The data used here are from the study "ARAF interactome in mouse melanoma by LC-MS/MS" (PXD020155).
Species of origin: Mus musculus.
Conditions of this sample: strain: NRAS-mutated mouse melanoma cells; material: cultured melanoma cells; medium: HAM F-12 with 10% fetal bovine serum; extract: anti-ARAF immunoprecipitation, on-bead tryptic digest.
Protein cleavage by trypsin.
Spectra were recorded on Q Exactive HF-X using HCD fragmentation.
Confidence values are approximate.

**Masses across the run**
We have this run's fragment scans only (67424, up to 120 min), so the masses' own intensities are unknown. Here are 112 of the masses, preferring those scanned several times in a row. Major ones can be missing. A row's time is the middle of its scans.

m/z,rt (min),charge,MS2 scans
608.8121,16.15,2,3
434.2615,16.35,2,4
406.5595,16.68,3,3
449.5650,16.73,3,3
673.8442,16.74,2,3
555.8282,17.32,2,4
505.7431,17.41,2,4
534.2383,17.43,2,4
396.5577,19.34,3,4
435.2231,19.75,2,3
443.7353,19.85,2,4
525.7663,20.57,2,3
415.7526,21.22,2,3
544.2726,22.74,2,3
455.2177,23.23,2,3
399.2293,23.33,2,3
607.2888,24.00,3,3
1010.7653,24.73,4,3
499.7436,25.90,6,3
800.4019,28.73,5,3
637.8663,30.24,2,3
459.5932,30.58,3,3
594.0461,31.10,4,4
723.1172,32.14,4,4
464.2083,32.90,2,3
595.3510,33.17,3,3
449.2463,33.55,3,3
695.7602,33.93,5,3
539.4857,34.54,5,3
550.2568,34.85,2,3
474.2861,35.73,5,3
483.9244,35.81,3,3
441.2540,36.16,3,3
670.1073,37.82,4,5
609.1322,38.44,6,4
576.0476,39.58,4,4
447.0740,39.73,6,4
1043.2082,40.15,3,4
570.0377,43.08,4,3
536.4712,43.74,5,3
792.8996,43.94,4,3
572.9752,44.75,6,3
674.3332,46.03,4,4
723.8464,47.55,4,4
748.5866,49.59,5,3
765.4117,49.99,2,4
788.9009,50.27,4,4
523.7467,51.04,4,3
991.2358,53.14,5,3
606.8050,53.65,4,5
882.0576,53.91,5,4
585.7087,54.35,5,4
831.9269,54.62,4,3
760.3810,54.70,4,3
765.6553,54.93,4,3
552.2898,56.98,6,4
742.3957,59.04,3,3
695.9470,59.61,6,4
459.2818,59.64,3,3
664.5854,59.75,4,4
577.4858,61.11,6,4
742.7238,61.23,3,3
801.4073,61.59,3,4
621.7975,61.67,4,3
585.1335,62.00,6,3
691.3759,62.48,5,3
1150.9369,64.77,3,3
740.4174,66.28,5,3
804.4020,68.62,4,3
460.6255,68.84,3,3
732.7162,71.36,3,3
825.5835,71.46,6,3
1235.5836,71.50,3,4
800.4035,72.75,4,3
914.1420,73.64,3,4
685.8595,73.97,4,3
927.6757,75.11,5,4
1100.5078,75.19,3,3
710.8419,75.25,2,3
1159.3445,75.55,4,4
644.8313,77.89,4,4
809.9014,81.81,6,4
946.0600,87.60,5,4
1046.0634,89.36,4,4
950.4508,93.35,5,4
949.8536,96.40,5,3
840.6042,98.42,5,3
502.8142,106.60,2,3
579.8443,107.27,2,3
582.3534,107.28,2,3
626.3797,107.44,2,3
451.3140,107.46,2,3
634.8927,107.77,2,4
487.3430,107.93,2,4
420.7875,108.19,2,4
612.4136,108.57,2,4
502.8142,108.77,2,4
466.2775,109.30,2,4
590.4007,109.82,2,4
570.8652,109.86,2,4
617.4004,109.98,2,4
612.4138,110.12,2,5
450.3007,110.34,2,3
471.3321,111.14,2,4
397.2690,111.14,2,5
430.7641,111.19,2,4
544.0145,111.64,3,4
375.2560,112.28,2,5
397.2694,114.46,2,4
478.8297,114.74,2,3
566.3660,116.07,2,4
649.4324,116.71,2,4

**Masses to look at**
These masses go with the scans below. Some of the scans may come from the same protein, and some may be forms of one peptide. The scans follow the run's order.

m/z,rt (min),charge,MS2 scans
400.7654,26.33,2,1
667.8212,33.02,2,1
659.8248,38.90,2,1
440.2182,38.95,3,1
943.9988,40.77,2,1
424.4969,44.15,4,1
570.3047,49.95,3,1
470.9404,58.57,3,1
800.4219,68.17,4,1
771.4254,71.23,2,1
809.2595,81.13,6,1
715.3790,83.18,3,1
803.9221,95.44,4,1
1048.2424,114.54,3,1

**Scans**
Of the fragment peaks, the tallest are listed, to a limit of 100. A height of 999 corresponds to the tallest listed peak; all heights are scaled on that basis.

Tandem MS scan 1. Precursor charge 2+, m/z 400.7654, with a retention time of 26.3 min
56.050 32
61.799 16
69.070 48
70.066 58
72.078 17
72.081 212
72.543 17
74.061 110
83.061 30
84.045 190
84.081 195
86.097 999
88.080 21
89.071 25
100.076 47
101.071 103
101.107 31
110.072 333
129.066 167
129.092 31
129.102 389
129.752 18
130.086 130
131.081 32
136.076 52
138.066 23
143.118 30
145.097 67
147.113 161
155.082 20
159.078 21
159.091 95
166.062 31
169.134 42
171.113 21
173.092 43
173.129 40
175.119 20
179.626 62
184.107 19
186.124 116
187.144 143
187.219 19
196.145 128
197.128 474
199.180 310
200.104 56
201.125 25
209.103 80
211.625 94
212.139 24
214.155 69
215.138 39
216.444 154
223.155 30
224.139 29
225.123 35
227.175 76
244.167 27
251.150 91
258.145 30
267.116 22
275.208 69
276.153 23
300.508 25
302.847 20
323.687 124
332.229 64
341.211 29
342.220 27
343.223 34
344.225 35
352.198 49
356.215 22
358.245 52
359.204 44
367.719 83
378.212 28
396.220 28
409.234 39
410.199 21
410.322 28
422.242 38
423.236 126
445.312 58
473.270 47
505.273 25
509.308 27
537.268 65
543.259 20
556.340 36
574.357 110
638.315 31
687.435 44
Peptide candidates:
1. ILEIGKK | 99%
Peak labels:
* 84.05 = imm. E-H2O
* 84.08 = imm. K-NH3
* 86.10 = imm. L/I
* 101.11 = imm. K
* 129.10 = y1-H2O
* 130.09 = y1-NH3
* 147.11 = y1
* 199.18 = a2
* 227.18 = b2
* 275.21 = y2
* 332.23 = y3
* 344.23 = y6 2+
* 356.22 = b3
* 445.31 = y4
* 556.34 = y5-H2O
* 574.36 = y5
* 687.44 = y6

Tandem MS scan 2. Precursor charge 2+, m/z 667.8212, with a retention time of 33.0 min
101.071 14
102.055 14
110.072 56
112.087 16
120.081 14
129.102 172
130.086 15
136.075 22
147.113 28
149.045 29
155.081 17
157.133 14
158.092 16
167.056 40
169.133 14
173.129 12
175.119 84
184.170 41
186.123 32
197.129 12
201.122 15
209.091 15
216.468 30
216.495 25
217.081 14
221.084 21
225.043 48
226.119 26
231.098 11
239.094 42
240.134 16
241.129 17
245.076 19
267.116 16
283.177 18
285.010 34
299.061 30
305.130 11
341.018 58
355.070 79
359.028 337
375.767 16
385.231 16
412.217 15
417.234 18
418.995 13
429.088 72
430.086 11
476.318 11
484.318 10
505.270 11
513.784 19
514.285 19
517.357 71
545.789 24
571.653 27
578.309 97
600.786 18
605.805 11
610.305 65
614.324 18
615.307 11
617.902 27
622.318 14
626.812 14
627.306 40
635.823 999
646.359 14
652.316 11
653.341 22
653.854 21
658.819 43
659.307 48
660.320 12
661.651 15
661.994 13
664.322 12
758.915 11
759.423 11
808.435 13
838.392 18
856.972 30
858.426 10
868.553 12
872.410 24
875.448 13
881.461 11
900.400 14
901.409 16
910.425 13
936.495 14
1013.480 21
Peptide candidates:
1. DEQEREILM[Oxidation]R | 90%
Peak labels:
* 101.07 = imm. Q
* 102.06 = imm. E
* 112.09 = imm. R-NH3
* 158.09 = y1-NH3
* 175.12 = y1
* 217.08 = a2
* 245.08 = b2
* 305.13 = y2-NH3
* 417.23 = y6 2+
* 484.32 = y4-CH4SO
* 513.78 = y8-CH4SO 2+
* 514.29 = y8-CH4SO 2+ isotope
* 545.79 = y8 2+
* 578.31 = y9-CH4SO 2+
* 610.31 = y9 2+
* 635.82 = precursor-CH4SO 2+
* 658.82 = precursor-H2O 2+
* 659.31 = precursor-NH3 2+
* 872.41 = a7
* 900.40 = b7
* 1013.48 = b8

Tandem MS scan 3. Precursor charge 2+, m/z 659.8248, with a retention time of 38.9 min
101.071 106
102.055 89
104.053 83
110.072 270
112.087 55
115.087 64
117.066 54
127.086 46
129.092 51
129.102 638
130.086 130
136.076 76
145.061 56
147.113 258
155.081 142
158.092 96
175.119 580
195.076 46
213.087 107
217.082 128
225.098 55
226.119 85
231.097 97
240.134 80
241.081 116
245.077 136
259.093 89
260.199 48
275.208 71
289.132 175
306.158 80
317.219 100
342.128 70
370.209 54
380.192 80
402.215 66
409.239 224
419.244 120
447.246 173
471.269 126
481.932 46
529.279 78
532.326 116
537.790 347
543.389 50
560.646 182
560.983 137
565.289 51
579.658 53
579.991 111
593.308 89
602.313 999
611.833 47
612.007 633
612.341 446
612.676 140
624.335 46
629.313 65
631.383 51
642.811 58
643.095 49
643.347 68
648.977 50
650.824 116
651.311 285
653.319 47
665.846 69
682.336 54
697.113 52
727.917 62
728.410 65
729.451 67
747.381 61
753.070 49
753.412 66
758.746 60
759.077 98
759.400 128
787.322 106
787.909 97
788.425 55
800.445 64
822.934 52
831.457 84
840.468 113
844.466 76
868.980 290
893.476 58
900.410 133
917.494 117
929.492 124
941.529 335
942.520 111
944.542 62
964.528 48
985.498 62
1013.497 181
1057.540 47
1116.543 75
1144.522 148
Compared with scan 2, this peptide measures about 15.99 Da lighter. Shared peaks include scan 2's b2, b7, b8 and y1. Moved by the same mass, divided by the ion's charge: scan 2's y6 2+ to 409.24, y8 2+ to 537.79, y9 2+ to 602.31.
Peptide candidates:
1. DEQEREILMR | 99%
Peak labels:
* 101.07 = imm. Q
* 102.06 = imm. E
* 104.05 = imm. M
* 112.09 = imm. R-NH3
* 158.09 = y1-NH3
* 175.12 = y1
* 217.08 = a2
* 245.08 = b2
* 289.13 = y2-NH3
* 306.16 = y2
* 402.22 = y3-NH3
* 409.24 = y6 2+
* 419.24 = y3
* 529.28 = y8-NH3 2+
* 532.33 = y4
* 537.79 = y8 2+
* 593.31 = y9-H2O 2+
* 602.31 = y9 2+
* 650.82 = precursor-H2O 2+
* 651.31 = precursor-NH3 2+
* 787.32 = b6
* 800.45 = y6-NH3
* 900.41 = b7
* 929.49 = y7-NH3
* 985.50 = a8
* 1013.50 = b8
* 1057.54 = y8-NH3
* 1116.54 = a9
* 1144.52 = b9
Another precursor seems to contribute: GSPGPQGAKEKPDGELLGIK, 3+, precursor 660.02. Ions: b2 145.06, y1 147.11, y2 260.20, y3 317.22, y5 543.39, y7 729.45, y9 941.53

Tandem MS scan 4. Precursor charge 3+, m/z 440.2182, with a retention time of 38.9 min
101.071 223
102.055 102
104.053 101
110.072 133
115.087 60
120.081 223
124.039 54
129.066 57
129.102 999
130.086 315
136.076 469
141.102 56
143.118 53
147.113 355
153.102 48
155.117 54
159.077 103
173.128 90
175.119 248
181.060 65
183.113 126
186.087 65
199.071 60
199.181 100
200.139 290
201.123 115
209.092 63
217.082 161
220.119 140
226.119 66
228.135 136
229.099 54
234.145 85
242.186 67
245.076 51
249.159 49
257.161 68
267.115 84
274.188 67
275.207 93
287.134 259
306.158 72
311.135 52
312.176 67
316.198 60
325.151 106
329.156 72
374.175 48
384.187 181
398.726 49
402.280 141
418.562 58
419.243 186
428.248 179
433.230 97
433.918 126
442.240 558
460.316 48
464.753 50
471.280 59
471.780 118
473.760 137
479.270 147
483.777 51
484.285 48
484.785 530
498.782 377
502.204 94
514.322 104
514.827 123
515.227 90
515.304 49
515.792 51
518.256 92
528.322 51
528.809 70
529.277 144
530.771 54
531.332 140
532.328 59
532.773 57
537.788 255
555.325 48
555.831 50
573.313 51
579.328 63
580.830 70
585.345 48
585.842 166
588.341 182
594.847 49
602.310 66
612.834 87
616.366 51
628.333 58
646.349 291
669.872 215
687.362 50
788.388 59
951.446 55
Same neutral mass as scan 3, at another charge and at about the same time. The peaks in common include that scan's b2, y1, y2, y3, y4, y8 2+ and y9 2+.
Peptide candidates:
1. DEQEREILMR | 90%
Peak labels:
* 101.07 = imm. Q
* 102.06 = imm. E
* 104.05 = imm. M
* 175.12 = y1
* 217.08 = a2
* 245.08 = b2
* 306.16 = y2
* 419.24 = y3
* 464.75 = y7-H2O 2+
* 473.76 = y7 2+
* 515.30 = y4-NH3
* 529.28 = y8-NH3 2+
* 532.33 = y4
* 537.79 = y8 2+
* 602.31 = y9 2+

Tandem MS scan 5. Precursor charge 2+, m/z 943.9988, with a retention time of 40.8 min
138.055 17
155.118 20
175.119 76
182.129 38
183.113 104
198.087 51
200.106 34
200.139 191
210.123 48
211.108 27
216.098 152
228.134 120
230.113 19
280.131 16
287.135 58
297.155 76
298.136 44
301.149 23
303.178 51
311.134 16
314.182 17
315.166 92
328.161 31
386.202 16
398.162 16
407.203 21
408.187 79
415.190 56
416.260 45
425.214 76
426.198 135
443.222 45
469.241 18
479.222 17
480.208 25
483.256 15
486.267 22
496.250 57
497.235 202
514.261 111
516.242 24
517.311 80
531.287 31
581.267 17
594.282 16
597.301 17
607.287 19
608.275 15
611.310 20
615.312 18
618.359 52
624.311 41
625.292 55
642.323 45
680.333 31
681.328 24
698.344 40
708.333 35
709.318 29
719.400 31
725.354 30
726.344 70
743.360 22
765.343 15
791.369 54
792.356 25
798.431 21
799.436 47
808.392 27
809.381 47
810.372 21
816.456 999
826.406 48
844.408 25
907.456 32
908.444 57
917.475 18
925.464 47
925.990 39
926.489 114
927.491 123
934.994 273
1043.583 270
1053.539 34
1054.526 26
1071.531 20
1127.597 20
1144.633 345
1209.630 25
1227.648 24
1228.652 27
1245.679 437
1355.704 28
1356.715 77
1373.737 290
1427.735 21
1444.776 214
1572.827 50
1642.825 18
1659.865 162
Peptide candidates:
1. QVSQAQTTVQPTTTLQR | 99%
Peak labels:
* 175.12 = y1
* 198.09 = internal-SQ-H2O
* 200.14 = a2
* 210.12 = b2-H2O
* 211.11 = b2-NH3
* 216.10 = internal-SQ
* 228.13 = b2
* 230.11 = internal-QT
* 287.14 = internal-SQA
* 297.16 = b3-H2O
* 298.14 = b3-NH3
* 301.15 = internal-AQT
* 303.18 = y2
* 315.17 = b3
* 328.16 = internal-QAQ
* 386.20 = internal-VSQA
* 415.19 = internal-SQAQ
* 416.26 = y3
* 425.21 = b4-H2O
* 426.20 = b4-NH3
* 443.22 = b4
* 486.27 = a5
* 496.25 = b5-H2O
* 497.24 = b5-NH3
* 514.26 = b5
* 517.31 = y4
* 618.36 = y5
* 624.31 = b6-H2O
* 625.29 = b6-NH3
* 642.32 = b6
* 719.40 = y6
* 725.35 = b7-H2O
* 726.34 = b7-NH3
* 743.36 = b7
* 799.44 = y7-NH3
* 816.46 = y7
* 826.41 = b8-H2O
* 844.41 = b8
* 925.46 = b9-H2O
* 927.49 = y8-NH3
* 934.99 = precursor-H2O 2+
* 1043.58 = y9
* 1053.54 = b10-H2O
* 1054.53 = b10-NH3
* 1071.53 = b10
* 1127.60 = y10-NH3
* 1144.63 = y10
* 1228.65 = y11-NH3
* 1245.68 = y11
* 1356.72 = y12-NH3
* 1373.74 = y12
* 1427.74 = y13-NH3
* 1444.78 = y13
* 1572.83 = y14
* 1642.83 = y15-NH3
* 1659.87 = y15

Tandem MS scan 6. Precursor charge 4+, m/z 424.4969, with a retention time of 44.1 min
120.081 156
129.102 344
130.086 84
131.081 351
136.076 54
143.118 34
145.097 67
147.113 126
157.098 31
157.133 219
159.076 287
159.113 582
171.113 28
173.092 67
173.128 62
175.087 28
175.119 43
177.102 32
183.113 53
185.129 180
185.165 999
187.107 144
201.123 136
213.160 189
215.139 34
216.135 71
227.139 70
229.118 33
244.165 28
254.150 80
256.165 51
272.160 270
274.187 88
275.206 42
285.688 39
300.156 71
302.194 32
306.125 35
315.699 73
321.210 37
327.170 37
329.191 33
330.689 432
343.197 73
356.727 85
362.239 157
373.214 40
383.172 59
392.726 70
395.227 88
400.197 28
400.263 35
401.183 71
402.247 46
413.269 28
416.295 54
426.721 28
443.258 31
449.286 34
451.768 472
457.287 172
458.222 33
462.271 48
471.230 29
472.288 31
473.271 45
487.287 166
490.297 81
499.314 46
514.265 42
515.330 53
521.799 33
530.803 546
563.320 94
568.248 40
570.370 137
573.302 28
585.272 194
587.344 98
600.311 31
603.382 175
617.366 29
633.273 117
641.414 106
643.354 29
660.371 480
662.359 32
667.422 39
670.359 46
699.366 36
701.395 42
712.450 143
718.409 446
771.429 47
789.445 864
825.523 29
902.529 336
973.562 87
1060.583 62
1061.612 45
Peptide candidates:
1. QRDANLTALAAIGPRK | 90%
Peak labels:
* 129.10 = y1-H2O
* 130.09 = y1-NH3
* 147.11 = y1
* 285.69 = y5 2+
* 321.21 = y6 2+
* 356.73 = y7 2+
* 383.17 = b3-NH3
* 400.20 = b3
* 400.26 = y3
* 413.27 = y8 2+
* 426.72 = b8-H2O 2+
* 457.29 = y4
* 471.23 = b4
* 490.30 = y10-H2O 2+
* 499.31 = y10 2+
* 568.25 = b5-NH3
* 570.37 = y5
* 585.27 = b5
* 641.41 = y6
* 712.45 = y7
* 825.52 = y8
Another precursor seems to contribute: VISALADLQSKK, 3+, precursor 424.92. Ions: b2 213.16, y2 275.21, y3 362.24, y5 603.38, y6 718.41, y7 789.45, y8 902.53, y9 973.56

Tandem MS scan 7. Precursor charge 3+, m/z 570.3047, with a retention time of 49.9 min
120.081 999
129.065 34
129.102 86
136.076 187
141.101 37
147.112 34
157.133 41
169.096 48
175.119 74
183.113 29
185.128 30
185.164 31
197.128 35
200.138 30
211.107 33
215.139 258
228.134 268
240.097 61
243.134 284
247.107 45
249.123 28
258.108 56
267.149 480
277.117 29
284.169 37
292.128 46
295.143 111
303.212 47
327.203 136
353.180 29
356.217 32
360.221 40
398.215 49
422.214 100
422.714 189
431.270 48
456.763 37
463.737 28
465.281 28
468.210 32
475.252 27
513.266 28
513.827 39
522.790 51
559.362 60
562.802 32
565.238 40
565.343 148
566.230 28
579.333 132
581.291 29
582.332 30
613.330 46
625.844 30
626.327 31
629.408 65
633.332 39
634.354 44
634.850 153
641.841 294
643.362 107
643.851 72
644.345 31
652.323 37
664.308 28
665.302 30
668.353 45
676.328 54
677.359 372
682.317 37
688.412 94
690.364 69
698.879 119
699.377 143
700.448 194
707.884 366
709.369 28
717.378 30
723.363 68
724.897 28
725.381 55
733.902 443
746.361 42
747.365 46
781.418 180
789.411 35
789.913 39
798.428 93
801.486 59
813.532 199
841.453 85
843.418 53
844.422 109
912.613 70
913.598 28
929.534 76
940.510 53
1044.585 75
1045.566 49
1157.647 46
Peptide candidates:
1. FFEQLDQIEKQRK | 99%
Peak labels:
* 120.08 = imm. F
* 129.10 = y1-H2O
* 147.11 = y1
* 267.15 = a2
* 295.14 = b2
* 303.21 = y2
* 431.27 = y3
* 456.76 = y7-NH3 2+
* 465.28 = y7 2+
* 522.79 = y8 2+
* 559.36 = y4
* 579.33 = y9 2+
* 634.35 = y10-H2O 2+
* 634.85 = y10-NH3 2+
* 643.36 = y10 2+
* 688.41 = y5
* 698.88 = y11-H2O 2+
* 699.38 = y11-NH3 2+
* 707.88 = y11 2+
* 781.42 = y12 2+
* 801.49 = y6
* 1044.59 = y8
* 1157.65 = y9
Another precursor seems to contribute: ALQHMAAMSSAQIVSATAIHNK, 4+, precursor 570.80. Ions: b2 185.13, y3 398.22, y5 582.33, b6 652.32, y8 841.45, y9 940.51

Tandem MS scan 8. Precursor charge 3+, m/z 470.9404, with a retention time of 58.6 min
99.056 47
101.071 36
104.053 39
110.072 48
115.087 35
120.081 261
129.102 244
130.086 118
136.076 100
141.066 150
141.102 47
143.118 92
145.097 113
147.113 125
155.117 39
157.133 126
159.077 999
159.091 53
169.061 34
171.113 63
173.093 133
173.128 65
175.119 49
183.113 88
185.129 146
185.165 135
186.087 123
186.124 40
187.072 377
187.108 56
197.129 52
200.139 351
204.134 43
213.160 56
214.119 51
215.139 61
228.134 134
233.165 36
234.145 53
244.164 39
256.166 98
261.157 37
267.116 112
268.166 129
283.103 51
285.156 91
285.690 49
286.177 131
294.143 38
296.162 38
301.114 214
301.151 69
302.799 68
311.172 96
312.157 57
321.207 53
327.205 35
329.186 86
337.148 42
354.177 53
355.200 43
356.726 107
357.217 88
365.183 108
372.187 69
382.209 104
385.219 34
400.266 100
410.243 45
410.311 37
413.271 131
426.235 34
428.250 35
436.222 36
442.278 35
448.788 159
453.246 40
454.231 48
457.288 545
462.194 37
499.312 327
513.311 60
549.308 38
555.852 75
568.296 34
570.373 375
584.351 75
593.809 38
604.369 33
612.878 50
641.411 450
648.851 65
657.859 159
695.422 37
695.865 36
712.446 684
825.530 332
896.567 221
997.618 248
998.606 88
Against scan 6, the neutral mass is about 284.16 Da lighter. Recurring here: that scan's y5 2+, y6, y6 2+, y7, y7 2+, y8, y8 2+ and y10 2+. Moved by the same mass: scan 6's b4 to 187.07 (b2 here), b5 to 301.11 (b3 here).
Peptide candidates:
1. DANLTALAAIGPRK | 99%
Peak labels:
* 129.10 = y1-H2O
* 130.09 = y1-NH3
* 143.12 = internal-IG-CO
* 145.10 = internal-TA-CO
* 147.11 = y1
* 157.13 = internal-AL-CO
* 159.08 = a2
* 169.06 = b2-H2O
* 171.11 = internal-IG
* 173.09 = internal-TA
* 185.13 = internal-AL
* 186.09 = internal-AN
* 187.07 = b2
* 197.13 = internal-LT-H2O
* 200.14 = internal-NL-CO
* 215.14 = internal-LT
* 228.13 = internal-NL
* 256.17 = internal-ALA
* 268.17 = internal-IGP
* 283.10 = b3-H2O
* 285.69 = y5 2+
* 286.18 = internal-LTA
* 301.11 = b3
* 321.21 = y6 2+
* 327.21 = internal-ALAA
* 356.73 = y7 2+
* 400.27 = y3
* 413.27 = y8 2+
* 448.79 = y9 2+
* 457.29 = y4
* 499.31 = y10 2+
* 555.85 = y11 2+
* 570.37 = y5
* 604.37 = y12-NH3 2+
* 612.88 = y12 2+
* 641.41 = y6
* 695.42 = y7-NH3
* 712.45 = y7
* 825.53 = y8
* 896.57 = y9
* 997.62 = y10

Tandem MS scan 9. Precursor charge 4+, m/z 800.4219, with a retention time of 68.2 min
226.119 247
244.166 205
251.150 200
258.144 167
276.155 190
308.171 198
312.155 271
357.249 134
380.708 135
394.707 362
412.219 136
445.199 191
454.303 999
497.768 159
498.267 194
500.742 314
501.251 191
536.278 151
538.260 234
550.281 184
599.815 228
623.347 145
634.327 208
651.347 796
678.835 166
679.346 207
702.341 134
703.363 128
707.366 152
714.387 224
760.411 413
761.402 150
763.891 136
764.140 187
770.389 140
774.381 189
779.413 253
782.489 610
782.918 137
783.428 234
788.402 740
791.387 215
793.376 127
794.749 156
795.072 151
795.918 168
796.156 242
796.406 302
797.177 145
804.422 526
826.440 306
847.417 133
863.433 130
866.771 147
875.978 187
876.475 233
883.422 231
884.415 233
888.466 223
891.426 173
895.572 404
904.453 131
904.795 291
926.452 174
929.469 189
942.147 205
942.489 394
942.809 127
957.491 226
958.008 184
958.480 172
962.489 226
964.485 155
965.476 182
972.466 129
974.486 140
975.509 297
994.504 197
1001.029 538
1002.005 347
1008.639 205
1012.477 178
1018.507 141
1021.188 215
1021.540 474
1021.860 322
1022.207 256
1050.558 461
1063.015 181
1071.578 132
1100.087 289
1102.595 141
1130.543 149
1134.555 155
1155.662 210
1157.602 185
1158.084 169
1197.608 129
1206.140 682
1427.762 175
Peptide candidates:
1. HGITELHPDVVSYVSHATQQRLQNLVEK | 99%
Peak labels:
* 258.14 = y2-H2O
* 276.16 = y2
* 308.17 = b3
* 312.16 = internal-PDV
* 394.71 = b7 2+
* 500.74 = b9 2+
* 538.26 = b5
* 550.28 = b10 2+
* 599.82 = b11 2+
* 623.35 = a6
* 634.33 = b12-H2O 2+
* 651.35 = b6
* 760.41 = a7
* 770.39 = b7-H2O
* 782.92 = y13 2+
* 788.40 = b7
* 795.92 = precursor-H2O 4+
* 796.16 = precursor-NH3 4+
* 796.41 = precursor-NH3 4+ isotope
* 804.42 = y21 3+
* 826.44 = y14 2+
* 875.98 = y15 2+
* 876.48 = y15 2+ isotope
* 904.45 = b24 3+
* 904.80 = b24 3+ isotope
* 942.15 = b25 3+
* 942.49 = b25 3+ isotope
* 972.47 = b18 2+
* 1001.03 = y17 2+
* 1021.19 = y27 3+
* 1050.56 = y18 2+
* 1100.09 = y19 2+
* 1157.60 = y20 2+
* 1197.61 = y21-NH3 2+
* 1206.14 = y21 2+

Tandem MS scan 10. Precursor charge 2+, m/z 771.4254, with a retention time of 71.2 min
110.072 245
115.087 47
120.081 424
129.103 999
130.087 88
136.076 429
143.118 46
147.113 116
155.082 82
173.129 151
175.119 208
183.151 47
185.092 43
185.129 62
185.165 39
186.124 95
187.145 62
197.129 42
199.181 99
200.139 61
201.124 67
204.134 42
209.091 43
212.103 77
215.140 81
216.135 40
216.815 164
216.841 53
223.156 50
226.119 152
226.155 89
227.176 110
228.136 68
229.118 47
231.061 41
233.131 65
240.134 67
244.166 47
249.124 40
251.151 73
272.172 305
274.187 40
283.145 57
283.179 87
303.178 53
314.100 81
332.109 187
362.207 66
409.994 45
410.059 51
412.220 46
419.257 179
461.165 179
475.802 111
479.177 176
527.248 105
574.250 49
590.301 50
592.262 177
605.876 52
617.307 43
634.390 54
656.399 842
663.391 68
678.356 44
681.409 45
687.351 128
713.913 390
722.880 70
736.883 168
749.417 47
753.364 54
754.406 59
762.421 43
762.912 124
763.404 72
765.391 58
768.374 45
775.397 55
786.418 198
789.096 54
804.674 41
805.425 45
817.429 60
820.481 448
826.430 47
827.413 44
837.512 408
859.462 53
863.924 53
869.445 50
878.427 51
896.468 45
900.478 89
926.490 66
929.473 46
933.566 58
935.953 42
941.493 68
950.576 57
Peptide candidates:
1. DDTFLLPAPLQRR | 99%
Peak labels:
* 120.08 = imm. F
* 175.12 = y1
* 231.06 = b2
* 314.10 = b3-H2O
* 332.11 = b3
* 362.21 = internal-TFL
* 419.26 = y7 2+
* 461.17 = b4-H2O
* 475.80 = y8 2+
* 479.18 = b4
* 574.25 = b5-H2O
* 592.26 = b5
* 605.88 = y10 2+
* 656.40 = y11 2+
* 663.39 = internal-PAPLQR
* 713.91 = y12 2+
* 762.42 = precursor-H2O 2+
* 762.91 = precursor-NH3 2+
* 820.48 = y7-NH3
* 837.51 = y7
* 933.57 = y8-NH3

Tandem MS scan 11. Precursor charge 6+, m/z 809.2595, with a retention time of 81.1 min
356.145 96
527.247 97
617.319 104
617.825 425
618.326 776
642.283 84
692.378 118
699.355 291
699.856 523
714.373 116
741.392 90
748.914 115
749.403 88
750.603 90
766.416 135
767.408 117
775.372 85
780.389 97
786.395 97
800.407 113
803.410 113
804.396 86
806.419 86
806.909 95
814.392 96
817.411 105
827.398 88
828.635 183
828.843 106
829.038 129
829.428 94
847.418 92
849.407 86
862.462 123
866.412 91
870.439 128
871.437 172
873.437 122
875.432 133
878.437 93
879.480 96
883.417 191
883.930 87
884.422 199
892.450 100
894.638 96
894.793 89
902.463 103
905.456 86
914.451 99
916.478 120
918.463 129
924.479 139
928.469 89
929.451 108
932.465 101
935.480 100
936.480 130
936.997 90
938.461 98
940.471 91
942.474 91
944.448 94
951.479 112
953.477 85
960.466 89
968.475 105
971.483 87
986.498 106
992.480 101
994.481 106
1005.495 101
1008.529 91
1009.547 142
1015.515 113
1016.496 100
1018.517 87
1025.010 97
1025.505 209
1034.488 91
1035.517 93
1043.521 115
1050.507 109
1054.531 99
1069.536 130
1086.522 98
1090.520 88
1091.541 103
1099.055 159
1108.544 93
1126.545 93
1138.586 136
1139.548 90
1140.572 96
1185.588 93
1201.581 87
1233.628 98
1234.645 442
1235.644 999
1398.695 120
Peptide candidates: no reliable match

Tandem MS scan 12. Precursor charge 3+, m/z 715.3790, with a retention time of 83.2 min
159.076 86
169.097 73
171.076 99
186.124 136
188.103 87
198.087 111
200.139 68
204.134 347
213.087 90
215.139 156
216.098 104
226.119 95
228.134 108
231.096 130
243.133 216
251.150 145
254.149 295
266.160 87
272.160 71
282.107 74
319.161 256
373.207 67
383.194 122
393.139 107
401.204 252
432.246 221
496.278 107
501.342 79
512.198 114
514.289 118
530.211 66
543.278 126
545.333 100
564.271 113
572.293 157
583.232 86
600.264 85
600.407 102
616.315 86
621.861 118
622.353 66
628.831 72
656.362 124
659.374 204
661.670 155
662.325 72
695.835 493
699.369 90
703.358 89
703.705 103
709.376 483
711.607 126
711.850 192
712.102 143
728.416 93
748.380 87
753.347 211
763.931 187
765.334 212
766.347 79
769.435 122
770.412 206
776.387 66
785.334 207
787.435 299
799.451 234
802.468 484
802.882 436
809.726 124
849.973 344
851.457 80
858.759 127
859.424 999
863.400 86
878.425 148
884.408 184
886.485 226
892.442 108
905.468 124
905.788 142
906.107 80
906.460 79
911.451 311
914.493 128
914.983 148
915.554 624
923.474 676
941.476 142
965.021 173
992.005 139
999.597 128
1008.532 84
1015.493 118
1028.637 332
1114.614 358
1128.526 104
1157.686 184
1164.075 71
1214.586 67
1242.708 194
Peptide candidates:
1. QSTETAANVKDLVQNLLDGK | 99%
Peak labels:
* 186.12 = y2-H2O
* 188.10 = a2
* 198.09 = b2-H2O
* 204.13 = y2
* 216.10 = b2
* 319.16 = y3
* 432.25 = y4
* 530.21 = b5-NH3
* 545.33 = y5
* 564.27 = b11-H2O 2+
* 600.26 = b6-H2O
* 621.86 = y11 2+
* 659.37 = y6
* 709.38 = precursor-H2O 3+
* 728.42 = y13 2+
* 763.93 = y14 2+
* 769.44 = y7-H2O
* 770.41 = y7-NH3
* 785.33 = b8-H2O
* 787.44 = y7
* 799.45 = y15 2+
* 849.97 = y16 2+
* 884.41 = b9-H2O
* 886.49 = y8
* 914.49 = y17 2+
* 965.02 = y18 2+
* 999.60 = y9
* 1008.53 = y19 2+
* 1114.61 = y10
* 1128.53 = b11-NH3
* 1242.71 = y11
Another precursor seems to contribute: GTIEILSDVQLIK, 2+, precursor 714.92. Ions: b2 159.08, b3 272.16, b4 401.20, y4 501.34, b5 514.29, y5 600.41, y7 802.47, y8 915.55, y9 1028.64, y10 1157.69

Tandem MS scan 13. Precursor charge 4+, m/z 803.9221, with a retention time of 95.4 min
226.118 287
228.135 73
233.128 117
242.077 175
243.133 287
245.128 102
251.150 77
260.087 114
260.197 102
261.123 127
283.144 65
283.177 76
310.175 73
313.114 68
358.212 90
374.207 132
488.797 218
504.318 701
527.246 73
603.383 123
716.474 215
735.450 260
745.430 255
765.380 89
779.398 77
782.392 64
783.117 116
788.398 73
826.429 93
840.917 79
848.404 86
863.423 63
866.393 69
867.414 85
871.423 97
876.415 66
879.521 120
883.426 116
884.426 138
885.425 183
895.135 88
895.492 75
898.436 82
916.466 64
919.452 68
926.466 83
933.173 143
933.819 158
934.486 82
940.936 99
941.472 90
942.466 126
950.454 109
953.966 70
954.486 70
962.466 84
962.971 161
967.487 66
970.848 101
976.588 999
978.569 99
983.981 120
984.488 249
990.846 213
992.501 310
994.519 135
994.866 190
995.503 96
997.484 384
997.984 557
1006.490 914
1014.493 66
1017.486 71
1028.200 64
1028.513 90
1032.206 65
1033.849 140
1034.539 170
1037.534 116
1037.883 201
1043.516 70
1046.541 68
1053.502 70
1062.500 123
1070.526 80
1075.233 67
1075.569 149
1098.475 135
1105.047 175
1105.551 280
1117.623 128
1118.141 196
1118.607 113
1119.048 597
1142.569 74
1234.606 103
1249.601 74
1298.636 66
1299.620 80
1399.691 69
Peptide candidates:
1. IEAEDFTSRLYRELNSSPQPYLVPFLK | 90%
Peak labels:
* 243.13 = b2
* 260.20 = y2
* 358.21 = internal-PFL
* 374.21 = internal-PYL
* 488.80 = y8 2+
* 504.32 = y4
* 603.38 = y5
* 716.47 = y6
* 879.52 = y7
* 919.45 = b15 2+
* 953.97 = b16-H2O 2+
* 962.97 = b16 2+
* 976.59 = y8
* 990.85 = y25 3+
* 997.48 = b17-H2O 2+
* 997.98 = b17-NH3 2+
* 1006.49 = b17 2+
* 1033.85 = y26 3+
* 1119.05 = b19 2+

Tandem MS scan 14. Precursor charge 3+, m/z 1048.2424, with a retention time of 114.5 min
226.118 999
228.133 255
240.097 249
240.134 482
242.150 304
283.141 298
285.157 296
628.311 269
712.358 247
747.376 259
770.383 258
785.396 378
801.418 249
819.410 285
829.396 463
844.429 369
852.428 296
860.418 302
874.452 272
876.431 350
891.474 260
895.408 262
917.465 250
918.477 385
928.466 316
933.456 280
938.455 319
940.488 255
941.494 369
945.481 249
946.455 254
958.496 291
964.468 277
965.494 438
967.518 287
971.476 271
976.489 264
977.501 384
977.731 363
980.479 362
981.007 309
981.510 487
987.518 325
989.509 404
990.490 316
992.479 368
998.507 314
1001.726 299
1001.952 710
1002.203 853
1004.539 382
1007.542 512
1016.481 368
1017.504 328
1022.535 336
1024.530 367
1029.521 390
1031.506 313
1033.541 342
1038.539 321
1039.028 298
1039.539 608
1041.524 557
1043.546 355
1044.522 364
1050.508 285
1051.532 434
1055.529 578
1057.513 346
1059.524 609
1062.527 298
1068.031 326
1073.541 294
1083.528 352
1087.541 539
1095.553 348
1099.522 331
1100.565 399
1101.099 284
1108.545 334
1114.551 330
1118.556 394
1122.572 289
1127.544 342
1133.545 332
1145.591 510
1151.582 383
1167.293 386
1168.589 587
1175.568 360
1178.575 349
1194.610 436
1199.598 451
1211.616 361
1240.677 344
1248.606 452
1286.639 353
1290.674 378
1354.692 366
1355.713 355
Peptide candidates: no confident match

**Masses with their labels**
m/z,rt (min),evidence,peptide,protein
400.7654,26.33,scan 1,ILEIGKK,Taf4
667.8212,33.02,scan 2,DEQEREILM[Oxidation]R,Taf4
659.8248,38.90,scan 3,DEQEREILMR,Taf4
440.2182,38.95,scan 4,DEQEREILMR,Taf4
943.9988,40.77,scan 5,QVSQAQTTVQPTTTLQR,Taf4
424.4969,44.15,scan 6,QRDANLTALAAIGPRK,Taf4
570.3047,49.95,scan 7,FFEQLDQIEKQRK,Taf4
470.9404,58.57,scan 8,DANLTALAAIGPRK,Taf4
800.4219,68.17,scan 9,HGITELHPDVVSYVSHATQQRLQNLVEK,Taf4
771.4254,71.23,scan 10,DDTFLLPAPLQRR,Taf4
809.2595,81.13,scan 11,no label,-
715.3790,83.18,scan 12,QSTETAANVKDLVQNLLDGK,Taf4
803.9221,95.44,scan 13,IEAEDFTSRLYRELNSSPQPYLVPFLK,Taf4
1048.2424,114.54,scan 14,no label,-

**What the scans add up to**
- Scans 1, 2, 3, 4, 5, 6, 7, 8, 9, 10, 12 and 13: 10 peptides of TATA-box binding protein associated factor 4 (Taf4, E9QAP7). These scans cover residues 484-500, 570-616, 826-873, 903-925 and 958-973 of its 1042 residues.